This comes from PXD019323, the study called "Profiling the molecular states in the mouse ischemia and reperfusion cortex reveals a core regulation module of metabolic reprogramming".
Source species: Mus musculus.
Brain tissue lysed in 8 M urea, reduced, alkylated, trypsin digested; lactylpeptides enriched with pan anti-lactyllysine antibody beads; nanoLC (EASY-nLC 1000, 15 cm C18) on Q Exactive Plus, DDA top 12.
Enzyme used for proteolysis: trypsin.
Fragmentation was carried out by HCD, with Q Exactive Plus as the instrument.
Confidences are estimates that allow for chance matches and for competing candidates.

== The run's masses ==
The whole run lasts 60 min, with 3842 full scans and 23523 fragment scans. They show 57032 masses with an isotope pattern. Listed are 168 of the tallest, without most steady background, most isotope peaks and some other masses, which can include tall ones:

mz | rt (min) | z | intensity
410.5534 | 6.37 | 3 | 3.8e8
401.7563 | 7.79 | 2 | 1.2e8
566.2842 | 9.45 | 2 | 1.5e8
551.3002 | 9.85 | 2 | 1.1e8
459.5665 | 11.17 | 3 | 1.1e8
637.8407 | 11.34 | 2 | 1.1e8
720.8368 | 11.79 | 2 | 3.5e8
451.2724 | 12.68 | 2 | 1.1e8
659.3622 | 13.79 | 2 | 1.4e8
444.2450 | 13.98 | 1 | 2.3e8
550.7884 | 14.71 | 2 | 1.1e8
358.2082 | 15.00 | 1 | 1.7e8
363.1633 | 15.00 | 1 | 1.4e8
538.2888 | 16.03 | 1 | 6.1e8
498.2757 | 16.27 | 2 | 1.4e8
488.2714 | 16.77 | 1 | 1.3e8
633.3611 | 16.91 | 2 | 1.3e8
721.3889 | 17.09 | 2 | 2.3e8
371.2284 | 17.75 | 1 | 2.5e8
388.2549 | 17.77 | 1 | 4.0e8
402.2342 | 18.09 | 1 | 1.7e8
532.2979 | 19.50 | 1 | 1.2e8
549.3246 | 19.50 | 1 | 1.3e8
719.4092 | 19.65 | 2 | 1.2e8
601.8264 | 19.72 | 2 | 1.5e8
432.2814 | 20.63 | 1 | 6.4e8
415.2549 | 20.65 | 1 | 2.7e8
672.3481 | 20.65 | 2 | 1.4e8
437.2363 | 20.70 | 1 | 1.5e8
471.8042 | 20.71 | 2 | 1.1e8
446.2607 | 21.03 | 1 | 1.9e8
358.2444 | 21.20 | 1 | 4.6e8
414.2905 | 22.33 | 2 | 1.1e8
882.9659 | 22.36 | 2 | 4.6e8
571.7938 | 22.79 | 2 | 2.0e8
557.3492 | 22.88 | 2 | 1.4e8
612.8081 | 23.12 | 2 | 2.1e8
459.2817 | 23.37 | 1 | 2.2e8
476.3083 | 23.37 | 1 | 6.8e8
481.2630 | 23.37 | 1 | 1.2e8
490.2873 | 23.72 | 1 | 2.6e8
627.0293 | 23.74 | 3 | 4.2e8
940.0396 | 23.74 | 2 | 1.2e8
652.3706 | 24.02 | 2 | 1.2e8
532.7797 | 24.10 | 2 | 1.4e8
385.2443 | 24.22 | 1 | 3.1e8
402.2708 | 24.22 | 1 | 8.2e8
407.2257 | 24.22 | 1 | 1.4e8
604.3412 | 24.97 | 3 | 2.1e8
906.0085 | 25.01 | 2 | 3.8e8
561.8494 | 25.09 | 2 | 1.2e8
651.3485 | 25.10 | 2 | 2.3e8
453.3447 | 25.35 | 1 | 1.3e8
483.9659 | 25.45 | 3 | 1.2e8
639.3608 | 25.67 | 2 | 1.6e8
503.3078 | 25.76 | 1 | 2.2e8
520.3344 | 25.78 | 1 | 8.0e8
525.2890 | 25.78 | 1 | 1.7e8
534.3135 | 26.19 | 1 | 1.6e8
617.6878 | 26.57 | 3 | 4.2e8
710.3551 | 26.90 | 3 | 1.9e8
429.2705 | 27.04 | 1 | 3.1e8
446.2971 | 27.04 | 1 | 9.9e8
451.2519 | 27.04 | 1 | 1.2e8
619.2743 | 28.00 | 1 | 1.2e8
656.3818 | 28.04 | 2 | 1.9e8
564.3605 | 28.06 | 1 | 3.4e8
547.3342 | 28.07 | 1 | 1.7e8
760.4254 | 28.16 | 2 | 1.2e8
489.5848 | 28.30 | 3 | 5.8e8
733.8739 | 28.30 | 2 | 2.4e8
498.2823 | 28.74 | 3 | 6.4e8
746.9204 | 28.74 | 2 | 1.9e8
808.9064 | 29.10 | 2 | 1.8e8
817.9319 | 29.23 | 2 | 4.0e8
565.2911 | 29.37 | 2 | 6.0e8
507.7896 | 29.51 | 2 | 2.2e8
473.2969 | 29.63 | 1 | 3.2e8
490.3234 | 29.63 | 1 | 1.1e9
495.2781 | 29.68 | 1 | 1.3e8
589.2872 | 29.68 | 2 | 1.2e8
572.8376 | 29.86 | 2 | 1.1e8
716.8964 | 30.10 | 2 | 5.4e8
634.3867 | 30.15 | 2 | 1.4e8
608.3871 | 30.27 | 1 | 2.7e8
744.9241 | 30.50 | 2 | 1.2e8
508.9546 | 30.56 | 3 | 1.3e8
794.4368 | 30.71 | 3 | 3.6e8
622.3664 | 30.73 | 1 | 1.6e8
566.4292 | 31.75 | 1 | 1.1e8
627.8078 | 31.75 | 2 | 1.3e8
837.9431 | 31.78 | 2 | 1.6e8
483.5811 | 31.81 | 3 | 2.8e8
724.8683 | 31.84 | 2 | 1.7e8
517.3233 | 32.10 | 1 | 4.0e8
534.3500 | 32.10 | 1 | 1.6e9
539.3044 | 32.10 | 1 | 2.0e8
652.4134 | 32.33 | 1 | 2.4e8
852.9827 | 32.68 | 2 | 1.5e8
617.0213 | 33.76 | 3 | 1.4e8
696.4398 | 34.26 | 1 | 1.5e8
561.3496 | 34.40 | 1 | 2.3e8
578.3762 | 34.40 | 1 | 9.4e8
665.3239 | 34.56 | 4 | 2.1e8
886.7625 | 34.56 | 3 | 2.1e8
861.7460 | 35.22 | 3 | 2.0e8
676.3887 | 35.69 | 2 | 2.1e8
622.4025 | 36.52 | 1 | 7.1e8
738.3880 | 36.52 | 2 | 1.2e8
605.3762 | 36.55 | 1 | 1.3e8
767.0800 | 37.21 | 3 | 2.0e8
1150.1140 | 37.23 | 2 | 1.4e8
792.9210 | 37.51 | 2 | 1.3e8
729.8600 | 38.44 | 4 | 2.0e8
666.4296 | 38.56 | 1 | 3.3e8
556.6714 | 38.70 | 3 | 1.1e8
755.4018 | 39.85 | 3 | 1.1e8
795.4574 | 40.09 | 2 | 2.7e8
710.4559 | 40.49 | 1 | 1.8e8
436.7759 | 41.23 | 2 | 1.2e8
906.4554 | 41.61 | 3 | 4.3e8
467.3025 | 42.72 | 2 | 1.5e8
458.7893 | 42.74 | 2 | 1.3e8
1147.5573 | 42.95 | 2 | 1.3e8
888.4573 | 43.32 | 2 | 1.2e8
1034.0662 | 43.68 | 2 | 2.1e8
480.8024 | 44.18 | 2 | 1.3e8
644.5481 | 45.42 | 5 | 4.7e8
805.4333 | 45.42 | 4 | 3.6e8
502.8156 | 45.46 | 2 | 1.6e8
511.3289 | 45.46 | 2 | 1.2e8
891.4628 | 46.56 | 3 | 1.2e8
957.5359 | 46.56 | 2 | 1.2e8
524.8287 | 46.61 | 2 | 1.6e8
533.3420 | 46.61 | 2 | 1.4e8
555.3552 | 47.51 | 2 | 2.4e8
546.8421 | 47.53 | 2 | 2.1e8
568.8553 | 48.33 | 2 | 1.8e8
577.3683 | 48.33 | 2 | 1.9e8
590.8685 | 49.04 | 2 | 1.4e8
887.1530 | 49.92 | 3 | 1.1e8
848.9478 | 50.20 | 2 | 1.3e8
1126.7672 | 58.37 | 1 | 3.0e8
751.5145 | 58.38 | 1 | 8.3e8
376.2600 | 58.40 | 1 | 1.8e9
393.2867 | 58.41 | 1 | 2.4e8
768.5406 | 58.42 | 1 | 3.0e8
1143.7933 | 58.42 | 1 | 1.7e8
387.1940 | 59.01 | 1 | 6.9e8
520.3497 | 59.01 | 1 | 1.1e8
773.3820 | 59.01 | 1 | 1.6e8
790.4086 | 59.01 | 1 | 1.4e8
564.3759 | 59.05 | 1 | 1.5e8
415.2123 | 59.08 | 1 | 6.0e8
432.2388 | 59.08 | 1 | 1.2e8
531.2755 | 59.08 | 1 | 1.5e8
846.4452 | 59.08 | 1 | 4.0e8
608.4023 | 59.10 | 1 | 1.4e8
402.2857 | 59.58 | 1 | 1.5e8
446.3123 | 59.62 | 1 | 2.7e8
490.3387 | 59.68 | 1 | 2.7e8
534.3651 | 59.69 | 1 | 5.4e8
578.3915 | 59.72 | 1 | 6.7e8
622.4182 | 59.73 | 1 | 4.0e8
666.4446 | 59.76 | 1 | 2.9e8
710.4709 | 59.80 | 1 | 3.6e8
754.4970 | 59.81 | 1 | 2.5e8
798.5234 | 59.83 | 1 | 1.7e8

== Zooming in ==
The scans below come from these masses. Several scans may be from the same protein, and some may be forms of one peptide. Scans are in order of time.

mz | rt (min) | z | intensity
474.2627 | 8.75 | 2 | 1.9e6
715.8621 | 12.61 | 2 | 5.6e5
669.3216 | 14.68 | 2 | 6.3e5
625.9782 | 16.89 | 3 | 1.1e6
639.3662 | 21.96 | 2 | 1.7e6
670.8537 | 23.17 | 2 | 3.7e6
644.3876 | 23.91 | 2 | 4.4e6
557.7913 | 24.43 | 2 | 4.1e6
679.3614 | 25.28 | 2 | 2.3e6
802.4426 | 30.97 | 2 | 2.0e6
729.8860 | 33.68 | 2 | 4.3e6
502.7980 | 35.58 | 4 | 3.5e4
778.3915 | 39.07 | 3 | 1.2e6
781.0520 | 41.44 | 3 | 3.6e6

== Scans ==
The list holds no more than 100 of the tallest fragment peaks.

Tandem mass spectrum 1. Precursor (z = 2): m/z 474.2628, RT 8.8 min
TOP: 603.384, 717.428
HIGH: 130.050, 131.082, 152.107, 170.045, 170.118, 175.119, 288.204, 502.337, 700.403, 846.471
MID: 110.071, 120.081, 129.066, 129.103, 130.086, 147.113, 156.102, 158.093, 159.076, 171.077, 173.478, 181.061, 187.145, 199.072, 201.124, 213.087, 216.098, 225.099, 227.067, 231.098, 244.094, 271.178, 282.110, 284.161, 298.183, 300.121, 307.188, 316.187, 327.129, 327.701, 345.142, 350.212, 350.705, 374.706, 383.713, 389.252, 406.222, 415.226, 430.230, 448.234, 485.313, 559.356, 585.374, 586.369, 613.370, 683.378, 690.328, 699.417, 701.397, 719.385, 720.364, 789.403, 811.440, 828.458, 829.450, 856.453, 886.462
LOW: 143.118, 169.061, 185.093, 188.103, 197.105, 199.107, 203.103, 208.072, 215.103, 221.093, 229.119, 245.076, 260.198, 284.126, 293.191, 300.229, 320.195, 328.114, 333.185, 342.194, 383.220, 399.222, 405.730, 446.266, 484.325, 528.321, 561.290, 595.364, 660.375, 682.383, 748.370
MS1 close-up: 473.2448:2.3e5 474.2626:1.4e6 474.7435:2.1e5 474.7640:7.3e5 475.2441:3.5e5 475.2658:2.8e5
Peptide call: TENTK(+86.04)LR
Confidence: 90%
Protein: Chondroitin sulfate proteoglycan 5 (Cspg5, Q71M36)
Explained peaks: y4 (603.384), y5 (717.428), y2 (288.204), y1 (175.119), y6 (846.471), y3 (502.337), y5-17 (700.403), internal EN (244.094), b2-18 (213.087), y6-17 (829.450), internal NTK(+86.04) (430.230), y5-18^2+ (350.212), y6-18 (828.458), y4-18 (585.374), y5-17^2+ (350.705), b3-18 (327.129), b2 (231.098), internal TK(+86.04) (316.187), y5-18 (699.417), b3 (345.142), y2-17 (271.178), y6-17^2+ (415.226), y3-17 (485.313), y1-17 (158.093), internal NT (216.098), internal NT-28 (188.103), a2 (203.103), y3-18 (484.325), b3-17 (328.114), y4-18^2+ (293.191)

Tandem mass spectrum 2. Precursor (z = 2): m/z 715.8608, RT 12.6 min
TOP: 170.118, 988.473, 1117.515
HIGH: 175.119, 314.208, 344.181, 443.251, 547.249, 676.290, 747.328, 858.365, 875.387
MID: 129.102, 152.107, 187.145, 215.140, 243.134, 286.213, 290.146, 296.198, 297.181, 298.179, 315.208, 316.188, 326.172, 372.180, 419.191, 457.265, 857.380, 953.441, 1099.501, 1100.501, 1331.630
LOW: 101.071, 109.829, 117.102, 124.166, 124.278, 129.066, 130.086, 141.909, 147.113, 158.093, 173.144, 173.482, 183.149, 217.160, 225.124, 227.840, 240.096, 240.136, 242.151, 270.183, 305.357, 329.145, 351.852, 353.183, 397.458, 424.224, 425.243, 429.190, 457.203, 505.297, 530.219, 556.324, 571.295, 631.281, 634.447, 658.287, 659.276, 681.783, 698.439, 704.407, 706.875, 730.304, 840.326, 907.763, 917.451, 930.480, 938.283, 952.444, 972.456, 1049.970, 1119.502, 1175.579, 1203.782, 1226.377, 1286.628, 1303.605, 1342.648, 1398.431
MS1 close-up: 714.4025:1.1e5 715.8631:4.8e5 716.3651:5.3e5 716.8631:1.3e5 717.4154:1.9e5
Peptide call: VK(+86.04)ELQAEQEDR
Confidence: 90%
Protein: Vigilin (Hdlbp, Q8VDJ3)
Explained peaks: y9 (1117.515), y8 (988.473), y6 (747.328), y7 (875.387), b2 (314.208), b3 (443.251), y1 (175.119), y4 (547.249), internal K(+86.04)E (344.181), y5 (676.290), y7-17 (858.365), y9-18 isotope (1100.501), a2 (286.213), y9-18 (1099.501), y2 (290.146), b2-17 (297.181), internal EL (243.134), y7-18 (857.380), internal K(+86.04)EL (457.265), internal K(+86.04)E-28 (316.188), internal K(+86.04)E-18 (326.172), internal EL-28 (215.140), b2-18 (296.198), y3 (419.191), y4-17 (530.219), y6-17 (730.304), imm Q (101.071), y5-18 (658.287), internal LQ (242.151), internal QAE (329.145), y1-17 (158.093), y7-18^2+ (429.190), b3-18 (425.243), internal EL-18 (225.124), b9^2+ (571.295), internal QAEQ (457.203)

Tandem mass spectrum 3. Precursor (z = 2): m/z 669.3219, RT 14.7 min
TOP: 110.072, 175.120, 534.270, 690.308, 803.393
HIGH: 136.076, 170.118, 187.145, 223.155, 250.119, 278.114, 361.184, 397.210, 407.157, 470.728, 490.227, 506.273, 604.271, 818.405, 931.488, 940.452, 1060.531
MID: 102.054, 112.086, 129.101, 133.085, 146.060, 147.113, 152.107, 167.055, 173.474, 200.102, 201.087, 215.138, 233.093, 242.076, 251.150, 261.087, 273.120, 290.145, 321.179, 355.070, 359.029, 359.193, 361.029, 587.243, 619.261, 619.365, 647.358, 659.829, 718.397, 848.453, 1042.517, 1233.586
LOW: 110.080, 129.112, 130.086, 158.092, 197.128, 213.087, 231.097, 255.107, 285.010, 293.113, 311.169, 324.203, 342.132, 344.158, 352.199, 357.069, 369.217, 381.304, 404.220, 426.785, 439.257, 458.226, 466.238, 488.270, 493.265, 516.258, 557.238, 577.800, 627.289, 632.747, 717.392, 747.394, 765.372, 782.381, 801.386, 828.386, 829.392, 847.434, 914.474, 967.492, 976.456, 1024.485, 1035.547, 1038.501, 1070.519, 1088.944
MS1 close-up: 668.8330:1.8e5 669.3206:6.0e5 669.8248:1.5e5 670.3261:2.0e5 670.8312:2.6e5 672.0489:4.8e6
Peptide call: NYEIK(+86.04)NEADR
Confidence: 90%
Protein: Actin-related protein 2/3 complex subunit 3 (Arpc3, Q9JM76)
Explained peaks: y1 (175.120), a2 (250.119), y6 (818.405), y8 (1060.531), y7 (931.488), y5 (604.271), imm Y (136.076), y3 (361.184), b2 (278.114), y4 (490.227), b3 (407.157), b2-17 (261.087), y2-17 (273.120), y8-18 (1042.517), y2 (290.145), imm E (102.054), y5-17 (587.243), imm R-17 (112.086), y1-17 (158.092), y3-17 (344.158), imm R (129.112), internal K(+86.04)NE (458.226)

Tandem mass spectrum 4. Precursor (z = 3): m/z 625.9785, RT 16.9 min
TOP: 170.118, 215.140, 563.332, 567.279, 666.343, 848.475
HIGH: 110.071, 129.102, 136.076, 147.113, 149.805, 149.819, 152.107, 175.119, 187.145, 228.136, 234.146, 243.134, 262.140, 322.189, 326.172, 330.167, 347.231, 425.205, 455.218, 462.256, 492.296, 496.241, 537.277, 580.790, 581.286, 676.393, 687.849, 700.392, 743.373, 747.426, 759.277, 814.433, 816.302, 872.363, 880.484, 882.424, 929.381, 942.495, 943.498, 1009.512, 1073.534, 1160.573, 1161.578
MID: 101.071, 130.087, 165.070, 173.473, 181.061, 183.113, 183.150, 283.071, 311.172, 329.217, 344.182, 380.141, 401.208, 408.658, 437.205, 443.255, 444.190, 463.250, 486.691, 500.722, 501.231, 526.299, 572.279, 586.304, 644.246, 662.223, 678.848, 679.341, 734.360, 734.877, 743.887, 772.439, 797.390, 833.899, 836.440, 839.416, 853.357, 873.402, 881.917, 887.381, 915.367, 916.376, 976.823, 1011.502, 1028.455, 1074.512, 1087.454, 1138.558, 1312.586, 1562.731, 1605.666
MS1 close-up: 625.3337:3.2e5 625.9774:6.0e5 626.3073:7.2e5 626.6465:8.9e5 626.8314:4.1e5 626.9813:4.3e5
Peptide call: LPC(+57.02)RDDDGVTAK(+86.04)DLSK
Confidence: 90%
Protein: ARF GTPase-activating protein GIT1 (Git1, Q68FF6)
Explained peaks: y7 (848.475), b8 (929.381), y1 (147.113), y1-18 (129.102), y5 (676.393), y2 (234.146), y4 (462.256), y6 (747.426), y3 (347.231), b7 (872.363), y1-17 (130.087), b9 (1028.455), a2 (183.150), y3-18 (329.217), y15^2+ (881.917), y15-17^2+ (873.402)

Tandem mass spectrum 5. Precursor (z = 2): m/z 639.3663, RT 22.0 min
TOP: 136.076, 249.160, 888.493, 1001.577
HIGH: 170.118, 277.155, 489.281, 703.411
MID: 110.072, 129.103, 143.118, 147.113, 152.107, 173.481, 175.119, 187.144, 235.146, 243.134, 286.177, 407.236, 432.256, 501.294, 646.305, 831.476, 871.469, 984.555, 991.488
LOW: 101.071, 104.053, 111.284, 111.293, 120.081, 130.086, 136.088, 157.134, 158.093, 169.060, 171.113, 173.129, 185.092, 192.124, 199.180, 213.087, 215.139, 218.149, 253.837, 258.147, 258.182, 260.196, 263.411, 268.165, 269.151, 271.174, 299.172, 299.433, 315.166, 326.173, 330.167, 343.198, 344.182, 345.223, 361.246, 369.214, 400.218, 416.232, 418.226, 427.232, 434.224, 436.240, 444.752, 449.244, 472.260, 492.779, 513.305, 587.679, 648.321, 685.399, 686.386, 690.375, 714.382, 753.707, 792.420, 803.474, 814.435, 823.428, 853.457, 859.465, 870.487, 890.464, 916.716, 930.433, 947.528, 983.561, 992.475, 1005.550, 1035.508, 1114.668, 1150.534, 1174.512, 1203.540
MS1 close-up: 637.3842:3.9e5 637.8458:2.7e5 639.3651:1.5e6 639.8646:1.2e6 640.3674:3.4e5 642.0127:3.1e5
Peptide call: YIIGQK(+86.04)GSGIR
Confidence: 90%
Protein: Vigilin (Hdlbp, Q8VDJ3)
Explained peaks: y8 (888.493), y9 (1001.577), a2 (249.160), imm Y (136.076), b2 (277.155), y5 (489.281), y6 (703.411), y1 (175.119), y7 (831.476), y8-17 (871.469), y9-17 (984.555), internal IG-28 (143.118), y4 (432.256), y9^2+ (501.294), y7-18^2+ (407.236), y10 (1114.668), internal IGQ (299.172), y6-17 (686.386), internal GQK(+86.04) (400.218), imm Q (101.071), y8-18 (870.487), y7-17 (814.435), y9-18 (983.561), y3 (345.223), internal IG (171.113), y6-18^2+ (343.198), y5-17 (472.260), internal SGI (258.147), internal IGQK(+86.04) (513.305), internal GSGI (315.166), y8^2+ (444.752), y1-17 (158.093), y6-18 (685.399), y7^2+ (416.232), y2-17 (271.174), y9-17^2+ (492.779), y8-17^2+ (436.240)

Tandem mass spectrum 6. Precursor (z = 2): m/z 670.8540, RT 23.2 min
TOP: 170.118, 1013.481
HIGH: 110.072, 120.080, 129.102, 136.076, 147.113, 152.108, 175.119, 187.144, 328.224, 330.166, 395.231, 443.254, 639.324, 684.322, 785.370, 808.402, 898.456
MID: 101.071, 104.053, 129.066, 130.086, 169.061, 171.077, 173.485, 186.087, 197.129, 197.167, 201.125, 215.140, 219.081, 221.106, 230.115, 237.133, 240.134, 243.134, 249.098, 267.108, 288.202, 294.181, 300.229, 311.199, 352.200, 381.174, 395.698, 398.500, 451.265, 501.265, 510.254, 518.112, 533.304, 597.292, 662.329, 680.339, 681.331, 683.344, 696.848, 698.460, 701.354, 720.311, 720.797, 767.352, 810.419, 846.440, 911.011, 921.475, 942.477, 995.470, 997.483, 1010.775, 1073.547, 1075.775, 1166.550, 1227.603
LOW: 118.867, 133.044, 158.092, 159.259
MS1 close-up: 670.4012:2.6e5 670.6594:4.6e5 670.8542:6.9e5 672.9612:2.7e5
Peptide call: LK(+86.04)DLTSSDTFK
Confidence: 90%
Protein: Ryanodine receptor 2 (Ryr2, E9Q401) (or a close relative)
Explained peaks: y9 (1013.481), y7 (785.370), y1 (147.113), y6 (684.322), b3 (443.254), y1-18 (129.102), imm F (120.080), y8 (898.456), b2 (328.224), internal DLT (330.166), y3 (395.231), y10 (1227.603), y2 (294.181), y5 (597.292), y1-17 (130.086), y4 (510.254), y9-18 (995.470), b2-17 (311.199), a2 (300.229), y7-18 (767.352)

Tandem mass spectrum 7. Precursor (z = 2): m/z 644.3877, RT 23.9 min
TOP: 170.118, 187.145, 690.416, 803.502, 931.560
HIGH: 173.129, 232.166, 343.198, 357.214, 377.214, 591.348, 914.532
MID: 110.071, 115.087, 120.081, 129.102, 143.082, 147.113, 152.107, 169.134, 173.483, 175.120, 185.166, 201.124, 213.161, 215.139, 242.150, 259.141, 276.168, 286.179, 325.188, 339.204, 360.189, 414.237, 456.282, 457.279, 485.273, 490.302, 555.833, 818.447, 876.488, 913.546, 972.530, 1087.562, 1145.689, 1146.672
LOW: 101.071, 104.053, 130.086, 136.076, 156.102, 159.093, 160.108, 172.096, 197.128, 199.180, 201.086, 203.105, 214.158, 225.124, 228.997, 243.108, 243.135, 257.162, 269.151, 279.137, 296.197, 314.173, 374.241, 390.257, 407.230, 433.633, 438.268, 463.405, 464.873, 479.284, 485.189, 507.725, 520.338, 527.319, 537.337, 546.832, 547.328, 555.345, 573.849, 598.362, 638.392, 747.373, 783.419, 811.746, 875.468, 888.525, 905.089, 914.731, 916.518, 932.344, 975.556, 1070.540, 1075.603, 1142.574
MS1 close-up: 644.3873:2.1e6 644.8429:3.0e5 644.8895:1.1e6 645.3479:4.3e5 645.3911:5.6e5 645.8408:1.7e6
Peptide call: AAK(+86.04)QLVTITTR
Confidence: 90%
Protein: ARF GTPase-activating protein GIT1 (Git1, Q68FF6)
Explained peaks: y8 (931.560), y7 (803.502), y6 (690.416), internal TI-28 (187.145), b3 (357.214), y5 (591.348), internal K(+86.04)Q (343.198), y8-17 (914.532), internal VT-28 (173.129), y3 (377.214), y1 (175.120), y9 (1145.689), y4 (490.302), internal AK(+86.04) (286.179), internal LV (213.161), b8^2+ (456.282), y8-18 (913.546), b2 (143.082), a2 (115.087), internal LV-28 (185.166), b4 (485.273), internal VT (201.124), y2 (276.168), y3-17 (360.189), internal AK(+86.04)Q (414.237), internal QL (242.150), internal TI (215.139), y2-17 (259.141), b3-18 (339.204), y8-18^2+ (457.279), internal TI-18 (197.128), b5 (598.362), imm Q (101.071), internal AK(+86.04)QL (527.319), internal TT (203.105)

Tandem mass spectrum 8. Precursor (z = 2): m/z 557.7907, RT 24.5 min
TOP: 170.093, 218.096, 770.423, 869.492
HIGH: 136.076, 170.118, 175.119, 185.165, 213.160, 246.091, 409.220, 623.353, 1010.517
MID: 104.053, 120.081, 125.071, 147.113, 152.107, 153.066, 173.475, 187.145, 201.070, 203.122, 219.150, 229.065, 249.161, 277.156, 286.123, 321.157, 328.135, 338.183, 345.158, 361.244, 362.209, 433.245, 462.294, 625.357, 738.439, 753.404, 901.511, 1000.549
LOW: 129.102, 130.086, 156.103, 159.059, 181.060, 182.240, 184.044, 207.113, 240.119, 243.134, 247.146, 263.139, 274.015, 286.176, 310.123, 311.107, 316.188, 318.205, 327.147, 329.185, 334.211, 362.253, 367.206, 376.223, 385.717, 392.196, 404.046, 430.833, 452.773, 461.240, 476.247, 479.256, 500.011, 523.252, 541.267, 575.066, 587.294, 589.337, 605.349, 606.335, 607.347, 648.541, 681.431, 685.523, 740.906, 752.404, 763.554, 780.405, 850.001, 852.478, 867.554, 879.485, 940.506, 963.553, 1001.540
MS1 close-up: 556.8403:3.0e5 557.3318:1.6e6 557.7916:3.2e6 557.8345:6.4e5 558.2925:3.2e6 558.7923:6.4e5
Peptide call: NMVFK(+86.04)AYR
Confidence: 90%
Protein: NADH dehydrogenase [ubiquinone] 1 beta subcomplex subunit 6 (Ndufb6, Q3UIU2)
Explained peaks: y5 (770.423), y6 (869.492), a2 (218.096), b2 (246.091), y4 (623.353), imm Y (136.076), y1 (175.119), y3 (409.220), b3 (345.158), imm F (120.081), y2 (338.183), internal FK(+86.04)A (433.245), b2-17 (229.065), internal FK(+86.04) (362.209), y2-17 (321.157), b3-17 (328.135), imm M (104.053), internal VF-28 (219.150), y3-17 (392.196), internal K(+86.04)A (286.176), b3-18 (327.147), y5^2+ (385.717), internal FK(+86.04)-28 (334.211), internal VF (247.146)

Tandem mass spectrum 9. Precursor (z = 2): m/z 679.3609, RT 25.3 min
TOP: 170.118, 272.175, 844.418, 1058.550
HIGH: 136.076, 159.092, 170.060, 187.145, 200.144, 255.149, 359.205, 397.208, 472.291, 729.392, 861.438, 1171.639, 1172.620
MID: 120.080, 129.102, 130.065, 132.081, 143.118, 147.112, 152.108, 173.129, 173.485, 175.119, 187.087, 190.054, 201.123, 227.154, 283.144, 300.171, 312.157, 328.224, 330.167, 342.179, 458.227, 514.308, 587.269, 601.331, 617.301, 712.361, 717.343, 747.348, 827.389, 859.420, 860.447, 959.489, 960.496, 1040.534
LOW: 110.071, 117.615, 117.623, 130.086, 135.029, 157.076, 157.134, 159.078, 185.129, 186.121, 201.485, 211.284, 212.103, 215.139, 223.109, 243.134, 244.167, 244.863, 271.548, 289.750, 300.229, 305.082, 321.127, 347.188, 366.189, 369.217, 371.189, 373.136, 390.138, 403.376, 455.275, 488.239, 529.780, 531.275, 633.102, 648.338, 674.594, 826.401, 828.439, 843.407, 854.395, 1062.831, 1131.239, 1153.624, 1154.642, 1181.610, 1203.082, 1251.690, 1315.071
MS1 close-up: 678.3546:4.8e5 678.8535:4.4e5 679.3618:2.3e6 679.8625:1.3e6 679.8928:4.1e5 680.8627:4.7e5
Peptide call: WLK(+86.04)DQELSPR
Confidence: 90%
Protein: NADH dehydrogenase [ubiquinone] 1 beta subcomplex subunit 6 (Ndufb6, Q3UIU2)
Explained peaks: y8 (1058.550), y7 (844.418), y2 (272.175), y2-17 (255.149), y6 (729.392), imm W (159.092), y9 (1171.639), y3 (359.205), y4 (472.291), b3 (514.308), y5 (601.331), y6-17 (712.361), y8-18 (1040.534), y1 (175.119), internal LK(+86.04) (328.224), b2 (300.171), internal LS (201.123), internal K(+86.04)D (330.167), y3-17 (342.179), internal K(+86.04)DQ (458.227), internal LS-28 (173.129), internal K(+86.04)DQE (587.269), y7-17 (827.389), y7-18 (826.401), internal DQE (373.136), internal LK(+86.04)-28 (300.229), internal EL (243.134), y8^2+ (529.780), y9-18 (1153.624), internal EL-28 (215.139)

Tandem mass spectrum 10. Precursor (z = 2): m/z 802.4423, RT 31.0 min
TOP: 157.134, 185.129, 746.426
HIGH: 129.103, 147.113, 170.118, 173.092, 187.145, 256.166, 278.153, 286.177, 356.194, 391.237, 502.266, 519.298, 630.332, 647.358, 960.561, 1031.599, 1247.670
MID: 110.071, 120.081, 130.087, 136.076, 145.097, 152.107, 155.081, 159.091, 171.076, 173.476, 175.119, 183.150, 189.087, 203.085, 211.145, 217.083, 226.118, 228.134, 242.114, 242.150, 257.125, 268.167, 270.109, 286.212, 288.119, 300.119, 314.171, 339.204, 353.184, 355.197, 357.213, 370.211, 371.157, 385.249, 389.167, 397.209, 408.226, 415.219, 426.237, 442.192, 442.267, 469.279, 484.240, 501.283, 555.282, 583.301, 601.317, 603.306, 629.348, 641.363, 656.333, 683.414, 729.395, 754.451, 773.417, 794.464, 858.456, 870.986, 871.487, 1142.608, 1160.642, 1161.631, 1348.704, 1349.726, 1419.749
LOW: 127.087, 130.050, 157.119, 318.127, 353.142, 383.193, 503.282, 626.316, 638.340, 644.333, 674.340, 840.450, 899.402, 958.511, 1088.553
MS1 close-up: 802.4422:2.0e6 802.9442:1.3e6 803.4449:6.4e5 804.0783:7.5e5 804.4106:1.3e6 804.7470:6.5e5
Peptide call: ALATSEAK(+86.04)VQQLMK
Confidence: 90%
Protein: ARF GTPase-activating protein GIT1 (Git1, Q68FF6)
Explained peaks: b2 (185.129), a2 (157.134), y6 (746.426), y5 (647.358), y8 (1031.599), y7 (960.561), b3 (256.166), y10 (1247.670), y1 (147.113), y2 (278.153), y5-17 (630.332), internal AK(+86.04) (286.177), y1-18 (129.103), y4 (519.298), y3 (391.237), y4-17 (502.266), internal AT (173.092), internal VQQ (356.194), y9 (1160.642), y11 (1348.704), y1-17 (130.087), internal QQL (370.211), internal AT-28 (145.097), internal TS-18 (171.076), b4 (357.213), y12 (1419.749), internal QQ (257.125), internal TS (189.087), internal SE (217.083), internal EAK(+86.04)-18 (397.209), internal SEA (288.119), internal VQ (228.134), internal QL (242.150), b5-18 (426.237), internal ATSE (389.167), b4-18 (339.204), internal VQQL (469.279), b13^2+ (729.395), b6-18 (555.282), internal EAK(+86.04) (415.219), internal AT-18 (155.081), y4-18 (501.283), y9-18 (1142.608), internal SEA-18 (270.109), internal K(+86.04)VQ (442.267), b8 (858.456), b7 (644.333), b7-18 (626.316), b8-18 (840.450)

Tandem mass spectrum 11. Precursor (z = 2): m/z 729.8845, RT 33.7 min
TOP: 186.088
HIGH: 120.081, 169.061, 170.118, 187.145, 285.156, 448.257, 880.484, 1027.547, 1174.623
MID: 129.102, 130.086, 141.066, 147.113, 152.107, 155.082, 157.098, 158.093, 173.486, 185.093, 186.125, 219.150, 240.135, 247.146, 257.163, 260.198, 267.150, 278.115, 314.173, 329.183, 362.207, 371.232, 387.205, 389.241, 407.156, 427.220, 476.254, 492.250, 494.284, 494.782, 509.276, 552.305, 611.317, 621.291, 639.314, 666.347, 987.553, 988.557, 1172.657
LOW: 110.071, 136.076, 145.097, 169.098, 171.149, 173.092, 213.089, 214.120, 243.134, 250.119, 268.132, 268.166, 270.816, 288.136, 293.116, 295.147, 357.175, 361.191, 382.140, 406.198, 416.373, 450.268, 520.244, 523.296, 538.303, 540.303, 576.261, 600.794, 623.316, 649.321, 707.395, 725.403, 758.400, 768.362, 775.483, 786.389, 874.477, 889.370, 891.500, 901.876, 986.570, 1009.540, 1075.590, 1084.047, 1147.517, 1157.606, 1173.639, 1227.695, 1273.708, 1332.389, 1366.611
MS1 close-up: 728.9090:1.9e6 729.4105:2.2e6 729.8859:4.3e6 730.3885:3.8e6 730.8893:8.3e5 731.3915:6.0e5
Peptide call: ANVFFK(+86.04)NYEIK
Confidence: 90%
Protein: Actin-related protein 2/3 complex subunit 3 (Arpc3, Q9JM76)
Explained peaks: b2 (186.088), imm F (120.081), b3 (285.156), y7 (1027.547), b2-17 (169.061), y8 (1174.623), y6 (880.484), y5 (666.347), y1 (147.113), y2 (260.198), internal FK(+86.04) (362.207), internal NYE (407.156), internal FFK(+86.04) (509.276), y4 (552.305), internal K(+86.04)N (329.183), internal FK(+86.04)N (476.254), y1-17 (130.086), y1-18 (129.102), internal NY (278.115), internal K(+86.04)NYE (621.291), internal VF-28 (219.150), internal K(+86.04)NY (492.250), y3 (389.241), y3-18 (371.232), a2 (158.093), b3-18 (267.150), internal FK(+86.04)NY (639.314), internal NV-28 (186.125), a3 (257.163), internal VF (247.146), y5-17 (649.321), internal FFK(+86.04)N (623.316), internal NYEI (520.244), internal NY-28 (250.119), imm Y (136.076), internal EI (243.134), internal YE (293.116), internal FF (295.147), y7-18 (1009.540), internal NVF (361.191), b3-17 (268.132), internal NV (214.120), internal YEI (406.198)

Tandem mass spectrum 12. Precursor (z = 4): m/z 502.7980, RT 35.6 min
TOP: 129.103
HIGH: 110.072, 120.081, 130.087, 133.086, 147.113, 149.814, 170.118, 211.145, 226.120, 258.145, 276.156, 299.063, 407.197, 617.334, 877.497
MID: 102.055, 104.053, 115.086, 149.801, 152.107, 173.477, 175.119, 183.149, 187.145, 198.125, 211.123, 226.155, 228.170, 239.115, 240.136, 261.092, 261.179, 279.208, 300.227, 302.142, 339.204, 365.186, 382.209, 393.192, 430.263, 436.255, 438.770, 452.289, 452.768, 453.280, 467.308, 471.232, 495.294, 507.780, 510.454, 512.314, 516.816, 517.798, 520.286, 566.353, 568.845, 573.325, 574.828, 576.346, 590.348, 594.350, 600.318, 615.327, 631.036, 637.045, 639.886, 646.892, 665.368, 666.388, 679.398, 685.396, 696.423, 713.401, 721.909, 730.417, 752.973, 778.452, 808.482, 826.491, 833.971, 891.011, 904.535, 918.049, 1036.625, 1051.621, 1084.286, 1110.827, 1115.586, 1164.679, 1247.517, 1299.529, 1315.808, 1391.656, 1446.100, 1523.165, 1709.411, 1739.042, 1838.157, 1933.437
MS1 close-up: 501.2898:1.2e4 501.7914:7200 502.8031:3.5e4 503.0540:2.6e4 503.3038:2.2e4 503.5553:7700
Peptide call: VKPQLLK(+86.04)THFLPLMEK
Confidence: 90%
Protein: Ryanodine receptor 2 (Ryr2, E9Q401)
Explained peaks: y1-18 (129.103), y5 (617.334), y1 (147.113), y3 (407.197), y2-18 (258.145), y1-17 (130.087), imm H (110.072), y2 (276.156), imm F (120.081), y7 (877.497), b2-17 (211.145), internal PQL (339.204), y10^2+ (665.368), b10^2+ (639.886), imm M (104.053), y8^2+ (507.780), y6-17 (713.401), y11^2+ (721.909), b2 (228.170), internal PLME (471.232), b11^2+ (696.423), y6 (730.417), y14^2+ (891.011), imm E (102.055), b9^2+ (566.353), y4 (520.286), y13-17^2+ (833.971), b4 (453.280), y14^3+ (594.350), y5-17 (600.318), y12^2+ (778.452), y9 (1115.586), y15^3+ (637.045), internal PQLL (452.289), b4-17 (436.255)

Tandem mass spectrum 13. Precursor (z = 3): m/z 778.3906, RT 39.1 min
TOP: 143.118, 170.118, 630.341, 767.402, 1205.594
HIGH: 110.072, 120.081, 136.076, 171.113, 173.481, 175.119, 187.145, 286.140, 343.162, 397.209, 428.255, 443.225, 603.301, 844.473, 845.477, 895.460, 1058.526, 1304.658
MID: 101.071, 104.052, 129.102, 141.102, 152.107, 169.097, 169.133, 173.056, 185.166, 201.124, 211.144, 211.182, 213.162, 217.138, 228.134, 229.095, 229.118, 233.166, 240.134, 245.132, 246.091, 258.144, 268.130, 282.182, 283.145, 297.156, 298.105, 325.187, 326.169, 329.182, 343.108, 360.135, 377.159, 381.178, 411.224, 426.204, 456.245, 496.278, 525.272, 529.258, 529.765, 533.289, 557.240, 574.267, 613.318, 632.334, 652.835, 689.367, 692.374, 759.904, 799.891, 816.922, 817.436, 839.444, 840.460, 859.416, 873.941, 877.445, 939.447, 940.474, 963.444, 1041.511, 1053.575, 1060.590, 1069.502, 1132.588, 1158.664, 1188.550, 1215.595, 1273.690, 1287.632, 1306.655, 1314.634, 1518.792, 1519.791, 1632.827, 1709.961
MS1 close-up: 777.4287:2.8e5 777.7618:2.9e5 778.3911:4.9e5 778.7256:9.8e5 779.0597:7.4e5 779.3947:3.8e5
Peptide call: GLGDIMNNK(+86.04)VFYQHPNLMR
Confidence: 90%
Protein: Ryanodine receptor 2 (Ryr2, E9Q401) (or a close relative)
Explained peaks: y5 (630.341), a2 (143.118), y9 (1205.594), y6 (767.402), y8 (1058.526), b2 (171.113), y10 (1304.658), b4 (343.162), y7 (895.460), internal LGD (286.140), internal NNK(+86.04) (443.225), y1 (175.119), imm F (120.081), imm H (110.072), a5 (428.255), imm Y (136.076), y9^2+ (603.301), internal MN (246.091), internal NK(+86.04) (329.182), internal MNNK(+86.04) (574.267), b3 (228.134), internal DI-28 (201.124), imm M (104.052), y10^2+ (652.835), y12^2+ (816.922), internal MNN (360.135), y11^2+ (759.904), internal PNL (325.187), internal IM-28 (217.138), y9-17 (1188.550), y13^2+ (873.941), y8^2+ (529.765), y4 (533.289), internal IM (245.132), y10-17 (1287.632), y5-17 (613.318), internal DI (229.118), y8-17 (1041.511), y11 isotope (1519.791), internal GD (173.056), y12 (1632.827), internal NN (229.095), imm Q (101.071), y11 (1518.792), b5 (456.245)

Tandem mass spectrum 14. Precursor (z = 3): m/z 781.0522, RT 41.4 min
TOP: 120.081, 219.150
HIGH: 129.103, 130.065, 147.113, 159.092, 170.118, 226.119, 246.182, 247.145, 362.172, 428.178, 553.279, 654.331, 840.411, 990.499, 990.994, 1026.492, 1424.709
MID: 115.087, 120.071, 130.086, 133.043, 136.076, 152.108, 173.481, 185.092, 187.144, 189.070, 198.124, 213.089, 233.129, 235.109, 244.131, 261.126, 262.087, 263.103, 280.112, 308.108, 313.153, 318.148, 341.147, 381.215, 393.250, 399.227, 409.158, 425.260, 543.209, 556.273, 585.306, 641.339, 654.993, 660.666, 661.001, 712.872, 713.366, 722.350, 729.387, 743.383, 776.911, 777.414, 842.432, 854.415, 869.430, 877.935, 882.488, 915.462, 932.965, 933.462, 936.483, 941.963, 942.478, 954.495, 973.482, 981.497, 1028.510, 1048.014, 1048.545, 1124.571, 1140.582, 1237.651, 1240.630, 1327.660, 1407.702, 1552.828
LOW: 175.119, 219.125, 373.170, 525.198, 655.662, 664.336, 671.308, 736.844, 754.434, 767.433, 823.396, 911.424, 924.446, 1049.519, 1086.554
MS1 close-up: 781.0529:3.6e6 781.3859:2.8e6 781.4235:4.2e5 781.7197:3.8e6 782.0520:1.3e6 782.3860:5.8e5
Peptide call: VFDPQSDKPSK(+86.04)WWTC(+57.02)FVK
Confidence: 90%
Protein: Actin-related protein 2/3 complex subunit 3 (Arpc3, Q9JM76)
Explained peaks: imm F (120.081), a2 (219.150), internal PQ (226.119), y15^2+ isotope (990.994), y1-18 (129.103), y6 (840.411), y5 (654.331), y10 (1424.709), y7 (1026.492), b2 (247.145), imm W (159.092), y15^2+ (990.499), internal DPQS (428.178), y1 (147.113), y2 (246.182), b3 (362.172), y4 (553.279), internal PQS (313.153), y1-17 (130.086), y13^2+ (877.935), internal PQSDK (556.273), internal PQ-28 (198.124), y14-17^2+ (933.462), y3 (393.250), internal PS (185.092), internal FD (263.103), y11^2+ isotope (777.414), y15^3+ isotope (661.001), y11^2+ (776.911), internal PSK(+86.04) (399.227), internal PSK(+86.04)W (585.306), y9 (1327.660), internal TC(+57.02) (262.087), internal DPQ (341.147), internal TC(+57.02)F (409.158), y13-17^2+ (869.430), y15^3+ (660.666), internal C(+57.02)F (308.108), y10-17 (1407.702), y15-18^2+ (981.497), y14-18^2+ (932.965), internal FD-28 (235.109), y8 (1240.630), internal DK (244.131), imm C(cam) (133.043), internal C(+57.02)F-28 (280.112), y16^2+ (1048.014), y11 (1552.828), internal PSK(+86.04)-18 (381.215), internal DP (213.089), y14^2+ (941.963), y6-17 (823.396), internal WW (373.170), y9^2+ (664.336)

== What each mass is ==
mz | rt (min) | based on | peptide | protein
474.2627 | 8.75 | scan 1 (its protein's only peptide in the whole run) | TENTK(+86.04)LR | Cspg5 (rests on one peptide)
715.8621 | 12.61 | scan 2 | VK(+86.04)ELQAEQEDR | Hdlbp
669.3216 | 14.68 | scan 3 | NYEIK(+86.04)NEADR | Arpc3
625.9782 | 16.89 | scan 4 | LPC(+57.02)RDDDGVTAK(+86.04)DLSK | Git1
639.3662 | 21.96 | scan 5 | YIIGQK(+86.04)GSGIR | Hdlbp
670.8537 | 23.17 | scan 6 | LK(+86.04)DLTSSDTFK | Ryr2 (or a close relative)
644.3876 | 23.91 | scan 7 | AAK(+86.04)QLVTITTR | Git1
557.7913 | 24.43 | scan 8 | NMVFK(+86.04)AYR | Ndufb6
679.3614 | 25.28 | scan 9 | WLK(+86.04)DQELSPR | Ndufb6
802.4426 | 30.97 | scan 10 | ALATSEAK(+86.04)VQQLMK | Git1
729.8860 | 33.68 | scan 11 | ANVFFK(+86.04)NYEIK | Arpc3
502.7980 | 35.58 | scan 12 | VKPQLLK(+86.04)THFLPLMEK | Ryr2
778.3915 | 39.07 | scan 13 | GLGDIMNNK(+86.04)VFYQHPNLMR | Ryr2 (or a close relative)
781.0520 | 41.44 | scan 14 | VFDPQSDKPSK(+86.04)WWTC(+57.02)FVK | Arpc3

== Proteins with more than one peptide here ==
- Scans 2 and 5: 2 peptides of Vigilin (Hdlbp, Q8VDJ3). These scans cover residues 986-996 and 1038-1048 of its 1268 residues.
- Scans 3, 11 and 14: 3 peptides of Actin-related protein 2/3 complex subunit 3 (Arpc3, Q9JM76). These scans cover residues 51-66 and 148-165 of its 178 residues.
- Scans 4, 7 and 10: 3 peptides of ARF GTPase-activating protein GIT1 (Git1, Q68FF6). These scans cover residues 120-135, 441-454 and 756-766 of its 770 residues.
- Scans 6, 12 and 13: 3 peptides of Ryanodine receptor 2 (Ryr2, E9Q401). These scans cover residues 2144-2162, 3309-3324 and 4022-4032 of its 4966 residues. 2 of the peptides could also come from a close relative.
- Scans 8 and 9: 2 peptides of NADH dehydrogenase [ubiquinone] 1 beta subcomplex subunit 6 (Ndufb6, Q3UIU2). These scans cover residues 22-31 and 59-66 of its 128 residues.